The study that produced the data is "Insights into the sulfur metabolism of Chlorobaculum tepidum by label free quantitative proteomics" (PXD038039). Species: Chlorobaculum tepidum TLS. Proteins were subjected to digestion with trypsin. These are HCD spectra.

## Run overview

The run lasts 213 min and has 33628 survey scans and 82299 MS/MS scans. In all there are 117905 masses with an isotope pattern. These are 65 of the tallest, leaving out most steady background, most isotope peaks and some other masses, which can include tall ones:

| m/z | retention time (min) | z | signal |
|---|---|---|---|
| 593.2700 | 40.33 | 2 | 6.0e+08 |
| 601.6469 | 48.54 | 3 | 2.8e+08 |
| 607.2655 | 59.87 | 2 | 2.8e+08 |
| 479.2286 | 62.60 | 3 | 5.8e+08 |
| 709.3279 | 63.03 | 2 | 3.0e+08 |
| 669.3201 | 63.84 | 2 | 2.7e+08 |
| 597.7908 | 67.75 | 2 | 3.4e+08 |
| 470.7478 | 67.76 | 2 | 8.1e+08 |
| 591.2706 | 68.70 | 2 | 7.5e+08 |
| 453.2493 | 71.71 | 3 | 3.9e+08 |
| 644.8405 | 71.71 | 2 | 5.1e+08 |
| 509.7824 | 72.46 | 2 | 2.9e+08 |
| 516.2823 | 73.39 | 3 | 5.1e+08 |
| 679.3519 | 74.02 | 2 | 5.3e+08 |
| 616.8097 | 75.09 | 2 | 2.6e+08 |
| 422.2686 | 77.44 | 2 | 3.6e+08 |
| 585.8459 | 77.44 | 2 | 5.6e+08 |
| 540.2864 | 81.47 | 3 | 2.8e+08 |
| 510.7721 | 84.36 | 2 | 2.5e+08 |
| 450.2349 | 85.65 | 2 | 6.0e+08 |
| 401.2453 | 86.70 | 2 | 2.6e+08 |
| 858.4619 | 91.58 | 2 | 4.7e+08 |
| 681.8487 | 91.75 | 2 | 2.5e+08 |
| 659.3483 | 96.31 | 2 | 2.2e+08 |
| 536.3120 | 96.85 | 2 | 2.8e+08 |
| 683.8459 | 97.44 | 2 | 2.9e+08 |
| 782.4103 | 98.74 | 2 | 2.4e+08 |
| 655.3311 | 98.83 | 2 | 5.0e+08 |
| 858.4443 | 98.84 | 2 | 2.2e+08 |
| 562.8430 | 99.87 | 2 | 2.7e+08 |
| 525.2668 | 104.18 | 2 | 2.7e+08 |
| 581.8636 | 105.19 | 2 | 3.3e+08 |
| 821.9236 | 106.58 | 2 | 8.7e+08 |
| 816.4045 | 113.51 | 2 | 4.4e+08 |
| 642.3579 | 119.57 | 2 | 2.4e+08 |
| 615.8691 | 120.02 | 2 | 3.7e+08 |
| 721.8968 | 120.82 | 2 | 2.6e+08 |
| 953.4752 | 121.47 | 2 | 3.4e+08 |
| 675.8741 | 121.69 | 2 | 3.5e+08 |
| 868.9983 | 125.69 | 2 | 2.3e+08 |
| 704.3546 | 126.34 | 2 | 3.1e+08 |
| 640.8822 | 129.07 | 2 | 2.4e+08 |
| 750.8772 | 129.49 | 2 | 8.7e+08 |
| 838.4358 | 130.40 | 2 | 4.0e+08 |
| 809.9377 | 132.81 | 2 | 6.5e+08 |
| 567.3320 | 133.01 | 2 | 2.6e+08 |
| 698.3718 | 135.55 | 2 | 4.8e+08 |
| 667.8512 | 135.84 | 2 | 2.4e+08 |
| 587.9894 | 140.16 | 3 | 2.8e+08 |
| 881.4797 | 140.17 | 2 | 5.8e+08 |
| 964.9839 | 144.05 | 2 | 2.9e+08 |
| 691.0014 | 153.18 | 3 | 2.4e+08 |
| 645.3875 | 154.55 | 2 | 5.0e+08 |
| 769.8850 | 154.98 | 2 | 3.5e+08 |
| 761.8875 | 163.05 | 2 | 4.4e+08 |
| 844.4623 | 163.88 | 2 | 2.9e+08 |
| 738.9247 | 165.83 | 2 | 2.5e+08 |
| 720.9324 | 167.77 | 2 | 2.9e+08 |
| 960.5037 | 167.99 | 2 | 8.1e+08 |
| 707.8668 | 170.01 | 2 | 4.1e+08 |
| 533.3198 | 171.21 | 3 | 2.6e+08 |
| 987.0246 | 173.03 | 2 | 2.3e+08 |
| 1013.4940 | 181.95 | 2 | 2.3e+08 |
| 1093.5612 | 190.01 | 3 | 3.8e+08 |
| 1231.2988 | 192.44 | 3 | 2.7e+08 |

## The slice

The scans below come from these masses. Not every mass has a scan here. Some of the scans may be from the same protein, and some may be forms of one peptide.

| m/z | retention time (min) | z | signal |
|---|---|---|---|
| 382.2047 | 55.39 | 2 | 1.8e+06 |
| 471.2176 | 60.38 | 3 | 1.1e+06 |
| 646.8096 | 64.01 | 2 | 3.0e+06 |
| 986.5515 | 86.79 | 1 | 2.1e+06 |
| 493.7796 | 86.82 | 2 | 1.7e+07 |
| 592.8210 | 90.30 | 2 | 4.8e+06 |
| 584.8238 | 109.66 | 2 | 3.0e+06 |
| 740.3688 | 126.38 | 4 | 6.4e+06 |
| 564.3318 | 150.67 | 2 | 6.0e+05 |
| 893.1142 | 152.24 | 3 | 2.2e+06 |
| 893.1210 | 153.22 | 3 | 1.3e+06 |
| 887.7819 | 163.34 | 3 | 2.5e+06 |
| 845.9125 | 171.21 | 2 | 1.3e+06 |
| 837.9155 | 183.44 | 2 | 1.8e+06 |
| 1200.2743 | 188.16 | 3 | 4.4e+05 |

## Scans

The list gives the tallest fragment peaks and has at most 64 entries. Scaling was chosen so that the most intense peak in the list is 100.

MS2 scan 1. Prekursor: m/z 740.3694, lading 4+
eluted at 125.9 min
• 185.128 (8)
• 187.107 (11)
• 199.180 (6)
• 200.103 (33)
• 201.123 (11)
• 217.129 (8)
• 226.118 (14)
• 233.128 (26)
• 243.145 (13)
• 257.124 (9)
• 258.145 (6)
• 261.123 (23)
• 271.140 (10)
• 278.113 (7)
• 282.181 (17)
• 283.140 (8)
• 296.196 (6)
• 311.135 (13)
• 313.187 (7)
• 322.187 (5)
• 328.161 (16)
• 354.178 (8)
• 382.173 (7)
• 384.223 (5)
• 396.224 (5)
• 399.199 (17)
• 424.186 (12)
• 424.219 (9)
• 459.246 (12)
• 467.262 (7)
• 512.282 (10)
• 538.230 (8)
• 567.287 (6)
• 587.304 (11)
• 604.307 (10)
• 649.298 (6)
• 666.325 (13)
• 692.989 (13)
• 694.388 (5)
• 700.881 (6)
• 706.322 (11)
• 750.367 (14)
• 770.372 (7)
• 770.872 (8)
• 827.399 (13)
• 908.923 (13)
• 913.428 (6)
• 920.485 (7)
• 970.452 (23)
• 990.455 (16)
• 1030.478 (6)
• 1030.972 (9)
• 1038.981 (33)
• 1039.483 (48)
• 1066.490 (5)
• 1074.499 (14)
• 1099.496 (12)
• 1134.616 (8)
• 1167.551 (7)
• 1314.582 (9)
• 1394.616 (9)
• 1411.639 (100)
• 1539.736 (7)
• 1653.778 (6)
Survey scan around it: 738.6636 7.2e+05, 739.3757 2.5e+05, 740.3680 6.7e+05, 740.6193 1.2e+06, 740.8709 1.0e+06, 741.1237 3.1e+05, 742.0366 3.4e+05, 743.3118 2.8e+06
Explained peaks: 322.19 = y2+ +FR; 459.25 = y3+ +H; 587.30 = y4+ +Q; 750.37 = y5+ +Y; 913.43 = y6+ +Y; 970.45 = y7+ +G; 1099.50 = y8+ +E; 1314.58 = y10+ +SQ; 1411.64 = y11+ +P; 706.32 = y11++; 1539.74 = y12+ +K; 770.37 = y12++; 1653.78 = y13+ +N; 827.40 = y13++; 908.92 = y14++ +Y; 990.46 = y15++ +Y; 1038.98 = y16++ +P; 692.99 = y16+++; 1074.50 = y17++ +A; 1167.55 = y19++ +SV; 200.10 = b3+ +AGA; 328.16 = b4+ +Q; 399.20 = b5+ +A; 512.28 = b6+ +I; 1394.62 = y11-NH3+; 1030.48 = y16-NH3++; 311.14 = b4-NH3+; 382.17 = b5-NH3+; 694.39 = b8-H2O+; 185.13 = int. AI; 187.11 = int. SV; 201.12 = int. LS; 233.13 = int. PY-CO; 243.15 = int. NK; 257.12 = int. GAQ; 258.15 = int. SVA; 261.12 = int. PY; 271.14 = int. AQA; 278.11 = int. YN; 313.19 = int. QAI; 384.22 = int. AQAI; 424.19 = int. PYY; 538.23 = int. PYYN; 666.33 = int. PYYNK; 770.87 = y12++ M+1; 1030.97 = y16-NH3++ M+1; 1039.48 = y16++ M+1
Ranking: {"AGAQAILSVAPYYNKPSQEGYYQHFR": 0.99}
From: 4-hydroxy-tetrahydrodipicolinate synthase (dapA, Q8KC06)

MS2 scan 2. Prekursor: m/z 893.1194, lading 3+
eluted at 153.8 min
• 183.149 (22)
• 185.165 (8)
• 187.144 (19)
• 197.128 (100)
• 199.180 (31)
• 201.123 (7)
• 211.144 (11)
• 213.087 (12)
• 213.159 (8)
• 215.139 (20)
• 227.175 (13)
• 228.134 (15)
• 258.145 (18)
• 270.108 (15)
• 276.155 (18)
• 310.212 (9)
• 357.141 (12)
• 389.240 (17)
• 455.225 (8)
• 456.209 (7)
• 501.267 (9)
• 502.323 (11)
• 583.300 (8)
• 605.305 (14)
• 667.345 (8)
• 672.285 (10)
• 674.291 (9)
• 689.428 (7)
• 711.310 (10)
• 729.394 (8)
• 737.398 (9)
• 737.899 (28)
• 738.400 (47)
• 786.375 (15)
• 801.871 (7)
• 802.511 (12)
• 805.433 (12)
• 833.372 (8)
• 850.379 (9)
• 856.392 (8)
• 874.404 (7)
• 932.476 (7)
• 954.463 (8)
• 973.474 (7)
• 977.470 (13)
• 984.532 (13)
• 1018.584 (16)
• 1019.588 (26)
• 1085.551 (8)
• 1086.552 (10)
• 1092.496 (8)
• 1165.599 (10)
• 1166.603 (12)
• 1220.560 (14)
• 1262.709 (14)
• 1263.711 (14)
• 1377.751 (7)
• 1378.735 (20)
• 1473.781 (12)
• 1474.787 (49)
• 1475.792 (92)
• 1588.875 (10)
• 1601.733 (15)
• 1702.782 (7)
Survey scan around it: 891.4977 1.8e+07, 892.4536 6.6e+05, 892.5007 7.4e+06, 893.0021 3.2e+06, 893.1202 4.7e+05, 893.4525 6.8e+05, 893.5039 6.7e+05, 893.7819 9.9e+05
Explained peaks: 711.31 = y12++; 833.37 = y14++ +PF; 227.18 = b2+ +LI; 605.31 = y5-CH4SO+; 977.47 = y9-CH4SO+; 1092.50 = y10-CH4SO+; 1220.56 = y11-CH4SO+; 1601.73 = y14-CH4SO+; 1702.78 = y15-CH4SO+; 199.18 = a2+
Ranking: {"LISGSAVALVTPFHQDGSIDFEAM[+15.9949]R": 0.60}
From: 4-hydroxy-tetrahydrodipicolinate synthase (dapA, Q8KC06), if the peptide is right

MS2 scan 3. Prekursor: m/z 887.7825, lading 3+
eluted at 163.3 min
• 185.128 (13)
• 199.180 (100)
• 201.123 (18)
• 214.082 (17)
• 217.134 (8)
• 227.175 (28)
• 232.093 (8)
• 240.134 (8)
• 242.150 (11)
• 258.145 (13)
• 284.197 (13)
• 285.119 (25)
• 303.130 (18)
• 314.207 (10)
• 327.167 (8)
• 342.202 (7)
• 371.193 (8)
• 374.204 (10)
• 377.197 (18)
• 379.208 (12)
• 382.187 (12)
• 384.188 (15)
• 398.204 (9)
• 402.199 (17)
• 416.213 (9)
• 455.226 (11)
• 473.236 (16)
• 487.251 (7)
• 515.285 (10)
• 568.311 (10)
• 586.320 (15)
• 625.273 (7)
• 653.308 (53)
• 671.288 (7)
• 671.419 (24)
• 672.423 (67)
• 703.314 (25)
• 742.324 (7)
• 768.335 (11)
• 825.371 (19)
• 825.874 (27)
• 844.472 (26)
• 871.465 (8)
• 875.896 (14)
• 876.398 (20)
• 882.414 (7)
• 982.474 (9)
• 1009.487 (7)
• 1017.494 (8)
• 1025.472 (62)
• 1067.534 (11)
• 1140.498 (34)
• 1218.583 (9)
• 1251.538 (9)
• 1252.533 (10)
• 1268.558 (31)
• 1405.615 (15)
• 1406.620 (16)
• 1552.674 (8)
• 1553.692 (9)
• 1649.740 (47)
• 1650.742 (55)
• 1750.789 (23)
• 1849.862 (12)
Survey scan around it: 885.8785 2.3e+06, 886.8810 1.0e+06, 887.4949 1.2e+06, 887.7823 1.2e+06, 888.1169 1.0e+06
Explained peaks: 377.20 = y3+ +AMR; 653.31 = y5+ +FE; 768.34 = y6+ +D; 1025.47 = y9+ +GSI; 1140.50 = y10+ +D; 1268.56 = y11+ +Q; 1405.62 = y12+ +H; 703.31 = y12++; 1552.67 = y13+ +F; 1649.74 = y14+ +P; 825.37 = y14++; 1750.79 = y15+ +T; 875.90 = y15++; 1849.86 = y16+ +V; 1017.49 = y18++ +AL; 227.18 = b2+ +LI; 314.21 = b3+ +S; 1251.54 = y11-NH3+; 199.18 = a2+; 185.13 = int. AL; 201.12 = int. IS; 214.08 = int. SGS-H2O; 232.09 = int. SGS; 240.13 = int. ISG-H2O; 242.15 = int. AVA; 258.15 = int. ISG; 284.20 = int. VAL; 303.13 = int. SGSA; 382.19 = int. PFH; 625.27 = int. PFHQD; 825.87 = y14++ M+1; 876.40 = y15++ M+1; 1252.53 = y11-NH3+ M+1; 1406.62 = y12+ M+1; 1650.74 = y14+ M+1
Ranking: {"LISGSAVALVTPFHQDGSIDFEAMR": 0.99}
From: 4-hydroxy-tetrahydrodipicolinate synthase (dapA, Q8KC06)

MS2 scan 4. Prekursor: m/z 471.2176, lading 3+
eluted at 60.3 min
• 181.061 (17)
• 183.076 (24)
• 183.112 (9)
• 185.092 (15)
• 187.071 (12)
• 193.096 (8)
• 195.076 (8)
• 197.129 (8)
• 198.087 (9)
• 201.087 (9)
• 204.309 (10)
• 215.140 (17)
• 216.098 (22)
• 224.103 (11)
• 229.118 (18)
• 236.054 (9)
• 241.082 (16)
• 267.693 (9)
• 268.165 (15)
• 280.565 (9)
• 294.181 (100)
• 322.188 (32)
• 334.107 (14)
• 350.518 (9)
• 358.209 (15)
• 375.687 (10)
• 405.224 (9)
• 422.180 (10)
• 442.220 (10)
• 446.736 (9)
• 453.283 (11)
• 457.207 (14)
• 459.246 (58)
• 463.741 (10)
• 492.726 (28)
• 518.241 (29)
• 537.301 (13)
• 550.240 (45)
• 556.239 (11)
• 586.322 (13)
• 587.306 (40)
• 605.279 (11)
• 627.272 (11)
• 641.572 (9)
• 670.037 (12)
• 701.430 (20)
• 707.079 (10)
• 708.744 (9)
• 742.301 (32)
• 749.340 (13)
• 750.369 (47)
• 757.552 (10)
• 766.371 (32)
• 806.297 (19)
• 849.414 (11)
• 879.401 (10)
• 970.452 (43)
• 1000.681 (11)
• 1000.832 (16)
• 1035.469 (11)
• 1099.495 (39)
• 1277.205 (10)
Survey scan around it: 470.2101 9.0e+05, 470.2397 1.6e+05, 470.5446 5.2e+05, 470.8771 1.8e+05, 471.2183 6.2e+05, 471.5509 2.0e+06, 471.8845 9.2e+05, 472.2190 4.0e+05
Against scan 1, the neutral mass is about 1546.82 Da lighter. Recurring here: that scan's y2+, y3+, y4+, y5+, y7+ and y8+.
Explained peaks: 322.19 = y2+ +FR; 459.25 = y3+ +H; 587.31 = y4+ +Q; 750.37 = y5+ +Y; 375.69 = y5++; 970.45 = y7+ +GY; 1099.50 = y8+ +E; 185.09 = b2+ +PS; 442.22 = y3-NH3+; 605.28 = y9-H2O++
Ranking: {"PSQEGYYQHFR": 0.99}
From: 4-hydroxy-tetrahydrodipicolinate synthase (dapA, Q8KC06)

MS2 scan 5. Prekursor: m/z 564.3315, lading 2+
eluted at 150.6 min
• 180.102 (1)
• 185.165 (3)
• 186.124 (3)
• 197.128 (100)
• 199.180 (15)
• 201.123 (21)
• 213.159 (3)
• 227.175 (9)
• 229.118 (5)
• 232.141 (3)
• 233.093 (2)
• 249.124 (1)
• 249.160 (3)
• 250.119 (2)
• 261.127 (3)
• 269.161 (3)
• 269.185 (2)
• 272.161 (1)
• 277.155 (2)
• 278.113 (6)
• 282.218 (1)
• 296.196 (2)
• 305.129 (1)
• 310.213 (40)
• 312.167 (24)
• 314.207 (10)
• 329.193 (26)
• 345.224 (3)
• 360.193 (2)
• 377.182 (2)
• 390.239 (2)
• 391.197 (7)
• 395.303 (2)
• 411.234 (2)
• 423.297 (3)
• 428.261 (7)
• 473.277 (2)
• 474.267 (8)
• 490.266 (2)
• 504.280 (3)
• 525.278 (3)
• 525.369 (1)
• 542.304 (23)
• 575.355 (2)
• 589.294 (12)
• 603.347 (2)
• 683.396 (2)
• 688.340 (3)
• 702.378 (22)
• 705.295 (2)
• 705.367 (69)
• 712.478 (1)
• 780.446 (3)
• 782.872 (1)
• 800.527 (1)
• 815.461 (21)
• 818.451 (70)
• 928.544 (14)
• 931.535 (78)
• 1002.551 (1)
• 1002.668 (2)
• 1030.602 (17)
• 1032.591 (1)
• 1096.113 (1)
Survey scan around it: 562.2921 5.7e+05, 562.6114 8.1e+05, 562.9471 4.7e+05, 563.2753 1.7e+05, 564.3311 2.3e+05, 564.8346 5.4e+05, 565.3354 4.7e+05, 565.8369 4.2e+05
Explained peaks: 232.14 = y2+ +GR; 329.19 = y3+ +P; 428.26 = y4+ +V; 542.30 = y5+ +N; 705.37 = y6+ +Y; 818.45 = y7+ +I; 931.54 = y8+ +I; 1030.60 = y9+ +V; 197.13 = b2+ +PV; 310.21 = b3+ +I; 423.30 = b4+ +I; 312.17 = y3-NH3+; 411.23 = y4-NH3+; 525.28 = y5-NH3+; 688.34 = y6-NH3+; 282.22 = a3+; 395.30 = a4+; 185.17 = int. VI-CO; 199.18 = int. II-CO; 213.16 = int. VI; 227.18 = int. II; 249.16 = int. IY-CO; 250.12 = int. YN-CO; 277.16 = int. IY; 278.11 = int. YN; 377.18 = int. YNV; 390.24 = int. IIY; 391.20 = int. IYN; 490.27 = int. IYNV; 504.28 = int. IIYN
Ranking: {"PVIIYNVPGR": 0.99}
From: 4-hydroxy-tetrahydrodipicolinate synthase (dapA, Q8KC06)

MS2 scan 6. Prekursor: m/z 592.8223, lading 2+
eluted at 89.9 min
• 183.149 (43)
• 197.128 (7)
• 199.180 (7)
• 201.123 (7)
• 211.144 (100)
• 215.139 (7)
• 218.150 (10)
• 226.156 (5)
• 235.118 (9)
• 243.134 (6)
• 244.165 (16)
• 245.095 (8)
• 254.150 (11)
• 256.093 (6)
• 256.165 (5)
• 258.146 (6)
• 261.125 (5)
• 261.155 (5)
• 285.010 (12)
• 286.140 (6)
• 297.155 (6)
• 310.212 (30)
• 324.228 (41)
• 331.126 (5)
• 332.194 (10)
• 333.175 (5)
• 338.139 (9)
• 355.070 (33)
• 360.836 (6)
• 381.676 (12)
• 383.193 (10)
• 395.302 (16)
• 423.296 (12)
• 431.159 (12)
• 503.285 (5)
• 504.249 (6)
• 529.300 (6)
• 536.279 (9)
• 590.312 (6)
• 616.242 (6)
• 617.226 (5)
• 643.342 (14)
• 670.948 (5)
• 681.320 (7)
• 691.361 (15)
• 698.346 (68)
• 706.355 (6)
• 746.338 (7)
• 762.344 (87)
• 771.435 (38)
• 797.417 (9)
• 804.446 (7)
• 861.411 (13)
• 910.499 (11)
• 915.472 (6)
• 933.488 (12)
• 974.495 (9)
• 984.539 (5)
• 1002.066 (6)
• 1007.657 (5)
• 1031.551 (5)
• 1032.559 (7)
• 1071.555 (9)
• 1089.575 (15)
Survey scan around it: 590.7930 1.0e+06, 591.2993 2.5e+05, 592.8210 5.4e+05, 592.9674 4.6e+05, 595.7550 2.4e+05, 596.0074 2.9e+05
Explained peaks: 261.16 = y2+ +NK; 332.19 = y3+ +A; 762.34 = y7+; 381.68 = y7++; 861.41 = y8+ +V; 974.50 = y9+ +L; 1071.56 = y10+ +P; 536.28 = y10++; 211.14 = b2+ +LP; 324.23 = b3+ +L; 423.30 = b4+ +V; 698.35 = y7-CH4SO+; 797.42 = y8-CH4SO+; 910.50 = y9-CH4SO+; 183.15 = a2+; 395.30 = a4+; 310.21 = int. PLV; 431.16 = int. PM[+15.9949]AD; 616.24 = int. PM[+15.9949]ADAN
Ranking: {"LPLVPM[+15.9949]ADANK": 0.99}
From: 4-hydroxy-tetrahydrodipicolinate synthase (dapA, Q8KC06)

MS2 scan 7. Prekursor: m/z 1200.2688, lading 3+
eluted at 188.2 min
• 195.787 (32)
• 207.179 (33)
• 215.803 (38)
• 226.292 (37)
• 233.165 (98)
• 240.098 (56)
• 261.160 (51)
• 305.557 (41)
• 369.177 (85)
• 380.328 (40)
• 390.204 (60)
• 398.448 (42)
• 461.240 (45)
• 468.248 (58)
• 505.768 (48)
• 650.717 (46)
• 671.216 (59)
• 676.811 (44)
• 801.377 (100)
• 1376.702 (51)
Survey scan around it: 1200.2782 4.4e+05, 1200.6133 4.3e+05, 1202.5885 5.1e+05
Explained peaks: -
Ranking: no confident match

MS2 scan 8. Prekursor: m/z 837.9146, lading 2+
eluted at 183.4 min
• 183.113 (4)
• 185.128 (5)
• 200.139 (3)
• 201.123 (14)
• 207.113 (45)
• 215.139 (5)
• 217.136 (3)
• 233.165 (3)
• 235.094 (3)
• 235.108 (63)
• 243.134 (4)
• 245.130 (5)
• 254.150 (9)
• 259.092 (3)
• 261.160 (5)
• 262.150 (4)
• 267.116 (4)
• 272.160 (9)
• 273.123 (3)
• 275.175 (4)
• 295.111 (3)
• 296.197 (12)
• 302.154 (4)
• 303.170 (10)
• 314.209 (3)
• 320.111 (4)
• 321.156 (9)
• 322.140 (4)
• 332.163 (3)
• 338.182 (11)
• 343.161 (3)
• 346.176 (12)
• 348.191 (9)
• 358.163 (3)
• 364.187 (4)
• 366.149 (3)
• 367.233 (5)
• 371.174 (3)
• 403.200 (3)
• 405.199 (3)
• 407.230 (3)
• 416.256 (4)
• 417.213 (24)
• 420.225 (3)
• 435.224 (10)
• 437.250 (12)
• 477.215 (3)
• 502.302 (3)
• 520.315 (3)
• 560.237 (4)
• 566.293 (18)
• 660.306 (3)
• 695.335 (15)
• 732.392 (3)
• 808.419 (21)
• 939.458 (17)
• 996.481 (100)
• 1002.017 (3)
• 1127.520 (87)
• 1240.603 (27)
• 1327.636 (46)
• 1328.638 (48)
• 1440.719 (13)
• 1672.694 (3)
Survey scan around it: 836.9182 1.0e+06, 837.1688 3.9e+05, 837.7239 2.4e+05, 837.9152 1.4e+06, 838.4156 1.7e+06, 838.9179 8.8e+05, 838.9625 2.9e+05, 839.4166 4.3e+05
Explained peaks: 338.18 = y2+ +YR; 437.25 = y3+ +V; 566.29 = y4+ +E; 695.34 = y5+ +E; 808.42 = y6+ +I; 939.46 = y7+ +M; 996.48 = y8+ +G; 1127.52 = y9+ +M; 1240.60 = y10+ +L; 1327.64 = y11+ +S; 1440.72 = y12+ +L; 235.11 = b2+ +YA; 348.19 = b3+ +L; 435.22 = b4+ +S; 321.16 = y2-NH3+; 420.23 = y3-NH3+; 417.21 = b4-H2O+; 207.11 = a2+; 407.23 = a4+; 183.11 = int. LS-H2O; 185.13 = int. AL; 201.12 = int. LS; 215.14 = int. IE-CO; 217.14 = int. LM-CO; 243.13 = int. IE; 245.13 = int. LM; 254.15 = int. ALS-H2O; 259.09 = int. EE; 272.16 = int. ALS; 296.20 = int. LSL-H2O; 302.15 = int. LMG; 314.21 = int. LSL; 320.11 = int. MGM; 332.16 = int. SLM; 358.16 = int. EEV; 1328.64 = y11+ M+1
Ranking: {"YALSLMGMIEEVYR": 0.99}
From: 4-hydroxy-tetrahydrodipicolinate synthase (dapA, Q8KC06)

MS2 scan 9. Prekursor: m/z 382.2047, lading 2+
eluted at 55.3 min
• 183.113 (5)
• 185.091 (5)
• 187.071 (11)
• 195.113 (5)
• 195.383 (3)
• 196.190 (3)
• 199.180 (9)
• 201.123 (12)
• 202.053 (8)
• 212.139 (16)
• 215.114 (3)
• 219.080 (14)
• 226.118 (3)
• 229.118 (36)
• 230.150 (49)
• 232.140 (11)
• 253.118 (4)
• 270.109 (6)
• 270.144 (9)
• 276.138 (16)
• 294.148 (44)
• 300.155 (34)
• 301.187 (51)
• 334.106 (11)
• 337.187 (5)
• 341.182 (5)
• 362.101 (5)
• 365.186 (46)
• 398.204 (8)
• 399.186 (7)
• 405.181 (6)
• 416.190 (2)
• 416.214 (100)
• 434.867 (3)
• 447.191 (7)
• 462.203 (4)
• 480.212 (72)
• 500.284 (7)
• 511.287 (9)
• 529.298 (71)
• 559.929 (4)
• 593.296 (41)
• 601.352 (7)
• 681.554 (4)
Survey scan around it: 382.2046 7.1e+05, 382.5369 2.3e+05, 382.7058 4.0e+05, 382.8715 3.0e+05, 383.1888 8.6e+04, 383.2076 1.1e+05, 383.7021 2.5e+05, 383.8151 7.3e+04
Explained peaks: 294.15 = y2+ +M[+15.9949]K; 365.19 = y3+ +A; 480.21 = y4+ +D; 593.30 = y5+ +I; 230.15 = y2-CH4SO+; 276.14 = y2-H2O+; 301.19 = y3-CH4SO+; 416.21 = y4-CH4SO+; 462.20 = y4-H2O+; 529.30 = y5-CH4SO+; 300.16 = int. IDA; 334.11 = int. DAM[+15.9949]; 447.19 = int. IDAM[+15.9949]
Ranking: {"GLIDAM[+15.9949]K": 0.85}
From: 4-hydroxy-tetrahydrodipicolinate synthase (dapA, Q8KC06)

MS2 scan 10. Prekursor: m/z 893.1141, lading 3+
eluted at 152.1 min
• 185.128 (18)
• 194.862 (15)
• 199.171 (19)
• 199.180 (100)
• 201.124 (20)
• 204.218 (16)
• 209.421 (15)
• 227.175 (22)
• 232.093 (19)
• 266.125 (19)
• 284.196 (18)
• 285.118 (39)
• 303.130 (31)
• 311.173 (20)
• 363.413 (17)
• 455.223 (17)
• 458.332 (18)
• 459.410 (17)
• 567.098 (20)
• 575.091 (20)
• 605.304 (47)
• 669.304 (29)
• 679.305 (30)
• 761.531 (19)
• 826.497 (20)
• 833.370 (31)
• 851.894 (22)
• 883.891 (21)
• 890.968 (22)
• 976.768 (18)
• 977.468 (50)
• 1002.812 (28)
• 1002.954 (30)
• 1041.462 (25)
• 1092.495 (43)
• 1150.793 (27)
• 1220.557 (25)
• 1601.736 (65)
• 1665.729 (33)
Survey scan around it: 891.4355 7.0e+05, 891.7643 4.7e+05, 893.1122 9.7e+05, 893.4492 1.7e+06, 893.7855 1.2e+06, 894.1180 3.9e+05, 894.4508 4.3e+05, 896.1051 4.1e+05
Relative to scan 3, the neutral mass is about 15.99 Da heavier. Shared peaks include that scan's b2+. Shifted by that mass, divided by the ion's charge: that scan's y5+ to 669.30, y9+ to 1041.46, y14+ to 1665.73, y14++ to 833.37, y15++ to 883.89.
Explained peaks: 669.30 = y5+; 1041.46 = y9+; 1665.73 = y14+; 833.37 = y14++; 883.89 = y15++ +T; 227.18 = b2+ +LI; 890.97 = b18++; 605.30 = y5-CH4SO+; 977.47 = y9-CH4SO+; 1092.50 = y10-CH4SO+; 1220.56 = y11-CH4SO+; 1601.74 = y14-CH4SO+; 851.89 = y15-CH4SO++; 199.18 = a2+; 232.09 = int. SGS; 284.20 = int. VAL; 303.13 = int. SGSA
Ranking: {"LISGSAVALVTPFHQDGSIDFEAM[+15.9949]R": 0.90}
From: 4-hydroxy-tetrahydrodipicolinate synthase (dapA, Q8KC06)

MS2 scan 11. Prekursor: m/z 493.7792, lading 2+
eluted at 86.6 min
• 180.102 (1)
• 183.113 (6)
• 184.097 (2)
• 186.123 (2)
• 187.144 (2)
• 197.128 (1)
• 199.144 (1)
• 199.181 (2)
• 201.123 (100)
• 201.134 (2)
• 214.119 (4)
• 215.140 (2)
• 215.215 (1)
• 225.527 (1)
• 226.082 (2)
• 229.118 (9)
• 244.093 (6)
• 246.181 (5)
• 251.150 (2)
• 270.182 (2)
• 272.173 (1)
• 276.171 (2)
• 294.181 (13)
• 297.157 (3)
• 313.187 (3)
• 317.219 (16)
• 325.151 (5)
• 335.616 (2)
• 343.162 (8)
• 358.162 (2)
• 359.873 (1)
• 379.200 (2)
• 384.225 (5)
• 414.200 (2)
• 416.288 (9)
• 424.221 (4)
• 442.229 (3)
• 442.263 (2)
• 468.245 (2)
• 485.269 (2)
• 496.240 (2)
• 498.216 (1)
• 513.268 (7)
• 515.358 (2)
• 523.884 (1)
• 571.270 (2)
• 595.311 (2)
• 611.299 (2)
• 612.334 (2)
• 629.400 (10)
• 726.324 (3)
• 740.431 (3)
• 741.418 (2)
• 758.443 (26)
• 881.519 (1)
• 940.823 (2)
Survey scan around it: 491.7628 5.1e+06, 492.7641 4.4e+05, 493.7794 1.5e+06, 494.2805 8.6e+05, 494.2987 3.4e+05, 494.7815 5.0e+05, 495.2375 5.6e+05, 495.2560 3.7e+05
Explained peaks: 246.18 = y2+ +VK; 317.22 = y3+ +A; 416.29 = y4+ +V; 515.36 = y5+ +V; 629.40 = y6+ +N; 758.44 = y7+ +E; 229.12 = b2+ +DI; 358.16 = b3+ +E; 571.27 = b5+ +NV; 740.43 = y7-H2O+; 741.42 = y7-NH3+; 201.12 = a2+; 485.27 = p-NH3++; 186.12 = int. NV-CO; 199.14 = int. VV; 214.12 = int. NV; 226.08 = int. EN-H2O; 244.09 = int. EN; 270.18 = int. VVA; 313.19 = int. NVV; 325.15 = int. ENV-H2O; 343.16 = int. ENV; 384.23 = int. NVVA; 442.23 = int. ENVV
Ranking: {"DIENVVAVK": 0.99}
From: 4-hydroxy-tetrahydrodipicolinate synthase (dapA, Q8KC06)

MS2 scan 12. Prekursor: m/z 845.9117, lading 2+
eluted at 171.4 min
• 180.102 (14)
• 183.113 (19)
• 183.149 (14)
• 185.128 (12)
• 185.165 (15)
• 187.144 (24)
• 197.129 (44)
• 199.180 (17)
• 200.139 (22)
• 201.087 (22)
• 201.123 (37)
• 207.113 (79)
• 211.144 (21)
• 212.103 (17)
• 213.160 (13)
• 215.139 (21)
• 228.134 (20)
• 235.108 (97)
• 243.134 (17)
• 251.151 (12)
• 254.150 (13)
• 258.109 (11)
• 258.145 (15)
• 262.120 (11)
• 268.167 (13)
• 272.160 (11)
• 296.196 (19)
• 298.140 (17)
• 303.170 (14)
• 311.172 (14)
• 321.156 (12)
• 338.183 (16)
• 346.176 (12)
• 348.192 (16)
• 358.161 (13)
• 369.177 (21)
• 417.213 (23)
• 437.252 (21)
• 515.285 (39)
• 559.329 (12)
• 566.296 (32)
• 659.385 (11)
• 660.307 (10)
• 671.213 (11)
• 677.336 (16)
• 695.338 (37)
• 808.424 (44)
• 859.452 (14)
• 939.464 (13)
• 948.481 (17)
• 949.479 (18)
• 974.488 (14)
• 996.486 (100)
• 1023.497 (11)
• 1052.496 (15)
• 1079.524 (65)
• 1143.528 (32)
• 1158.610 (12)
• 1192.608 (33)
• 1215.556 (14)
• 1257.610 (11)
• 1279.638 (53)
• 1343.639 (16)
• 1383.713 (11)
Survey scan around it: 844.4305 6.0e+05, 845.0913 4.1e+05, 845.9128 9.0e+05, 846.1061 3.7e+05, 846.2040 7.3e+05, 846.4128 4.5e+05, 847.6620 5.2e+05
Against scan 8, this peptide measures about 15.99 Da heavier. The peaks in common include scan 8's b2+, b3+, y2+, y3+, y4+, y6+ and y7+. Moved by the same mass: that scan's y9+ to 1143.53, y11+ to 1343.64.
Explained peaks: 338.18 = y2+ +YR; 437.25 = y3+ +V; 566.30 = y4+ +E; 808.42 = y6+ +IE; 939.46 = y7+ +M; 1143.53 = y9+ +M[+15.9949]G; 1343.64 = y11+ +SL; 235.11 = b2+ +YA; 348.19 = b3+ +L; 695.34 = b6+ +SLM[+15.9949]; 996.49 = b9+ +GMI; 321.16 = y2-NH3+; 1079.52 = y9-CH4SO+; 1192.61 = y10-CH4SO+; 1279.64 = y11-CH4SO+; 417.21 = b4-H2O+; 677.34 = b6-H2O+; 207.11 = a2+; 254.15 = int. ALS-H2O; 272.16 = int. ALS; 358.16 = int. EEV
Ranking: {"YALSLM[+15.9949]GMIEEVYR": 0.99}
From: 4-hydroxy-tetrahydrodipicolinate synthase (dapA, Q8KC06)

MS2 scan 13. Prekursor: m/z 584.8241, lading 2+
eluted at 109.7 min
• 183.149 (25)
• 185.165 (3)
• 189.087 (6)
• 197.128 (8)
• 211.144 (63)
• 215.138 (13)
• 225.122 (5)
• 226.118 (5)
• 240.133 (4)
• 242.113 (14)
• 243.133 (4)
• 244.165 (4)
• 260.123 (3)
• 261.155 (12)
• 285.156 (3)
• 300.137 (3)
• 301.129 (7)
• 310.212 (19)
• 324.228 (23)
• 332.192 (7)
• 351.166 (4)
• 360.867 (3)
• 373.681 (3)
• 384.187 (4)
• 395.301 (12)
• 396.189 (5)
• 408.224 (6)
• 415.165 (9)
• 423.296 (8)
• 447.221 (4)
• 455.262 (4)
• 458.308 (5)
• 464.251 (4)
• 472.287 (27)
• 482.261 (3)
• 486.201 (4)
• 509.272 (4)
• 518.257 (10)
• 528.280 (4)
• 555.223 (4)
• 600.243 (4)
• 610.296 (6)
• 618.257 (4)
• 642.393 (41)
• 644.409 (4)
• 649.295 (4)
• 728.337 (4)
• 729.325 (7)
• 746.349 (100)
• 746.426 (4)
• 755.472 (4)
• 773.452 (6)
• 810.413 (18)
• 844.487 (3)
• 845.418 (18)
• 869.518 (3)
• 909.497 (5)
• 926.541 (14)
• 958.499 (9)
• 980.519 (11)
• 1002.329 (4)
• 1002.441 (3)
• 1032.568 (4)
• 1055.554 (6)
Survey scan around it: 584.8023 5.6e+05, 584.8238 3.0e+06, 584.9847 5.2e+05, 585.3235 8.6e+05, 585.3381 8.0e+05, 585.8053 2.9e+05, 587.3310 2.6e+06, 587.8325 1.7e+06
Compared with scan 6, this peptide measures about 16.00 Da lighter. Recurring here: scan 6's b2+, b3+, b4+, y2+ and y3+. Shifted by that mass, divided by the ion's charge: that scan's y7+ to 746.35, y7++ to 373.68, y8+ to 845.42, y9+ to 958.50, y10+ to 1055.55.
Explained peaks: 261.16 = y2+ +NK; 332.19 = y3+ +A; 447.22 = y4+ +D; 518.26 = y5+ +A; 649.30 = y6+ +M; 746.35 = y7+ +P; 373.68 = y7++; 845.42 = y8+ +V; 958.50 = y9+ +L; 1055.55 = y10+ +P; 528.28 = y10++; 211.14 = b2+ +LP; 324.23 = b3+ +L; 423.30 = b4+ +V; 728.34 = y7-H2O+; 729.33 = y7-NH3+; 183.15 = a2+; 395.30 = a4+; 197.13 = int. VP; 300.14 = int. PMA; 310.21 = int. PLV; 415.17 = int. PMAD; 486.20 = int. PMADA; 600.24 = int. PMADAN
Ranking: {"LPLVPMADANK": 0.99}
From: 4-hydroxy-tetrahydrodipicolinate synthase (dapA, Q8KC06)
Likely interfering peptide: ELGNIGIPVTR/2 at m/z 584.84, with 243.13 = b2+; 472.29 = y4+; 642.39 = y6+; 755.47 = y7+; 869.52 = y8+; 926.54 = y9+

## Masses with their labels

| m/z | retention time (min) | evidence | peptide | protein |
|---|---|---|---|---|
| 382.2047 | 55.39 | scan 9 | GLIDAM[+15.9949]K | dapA |
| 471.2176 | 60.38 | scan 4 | PSQEGYYQHFR | dapA |
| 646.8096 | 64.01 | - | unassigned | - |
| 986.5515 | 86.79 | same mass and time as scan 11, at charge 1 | DIENVVAVK | dapA |
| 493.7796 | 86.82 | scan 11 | DIENVVAVK | dapA |
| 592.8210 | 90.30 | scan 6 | LPLVPM[+15.9949]ADANK | dapA |
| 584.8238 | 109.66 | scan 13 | LPLVPMADANK | dapA |
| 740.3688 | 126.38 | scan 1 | AGAQAILSVAPYYNKPSQEGYYQHFR | dapA |
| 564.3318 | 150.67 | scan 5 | PVIIYNVPGR | dapA |
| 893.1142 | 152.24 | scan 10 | LISGSAVALVTPFHQDGSIDFEAM[+15.9949]R | dapA |
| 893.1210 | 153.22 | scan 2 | LISGSAVALVTPFHQDGSIDFEAM[+15.9949]R (uncertain) | dapA, if the peptide is right |
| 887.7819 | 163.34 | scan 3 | LISGSAVALVTPFHQDGSIDFEAMR | dapA |
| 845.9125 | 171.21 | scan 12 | YALSLM[+15.9949]GMIEEVYR | dapA |
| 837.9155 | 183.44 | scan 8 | YALSLMGMIEEVYR | dapA |
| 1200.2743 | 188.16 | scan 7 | unassigned | - |

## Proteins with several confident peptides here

- Scans 1, 3, 4, 5, 6, 8, 9, 10, 11, 12 and 13: 8 peptides of 4-hydroxy-tetrahydrodipicolinate synthase (dapA, Q8KC06). These scans cover residues 5-29, 99-124, 133-142, 158-166, 221-227 and 259-283 of its 296 residues. Scan 2 may belong here too.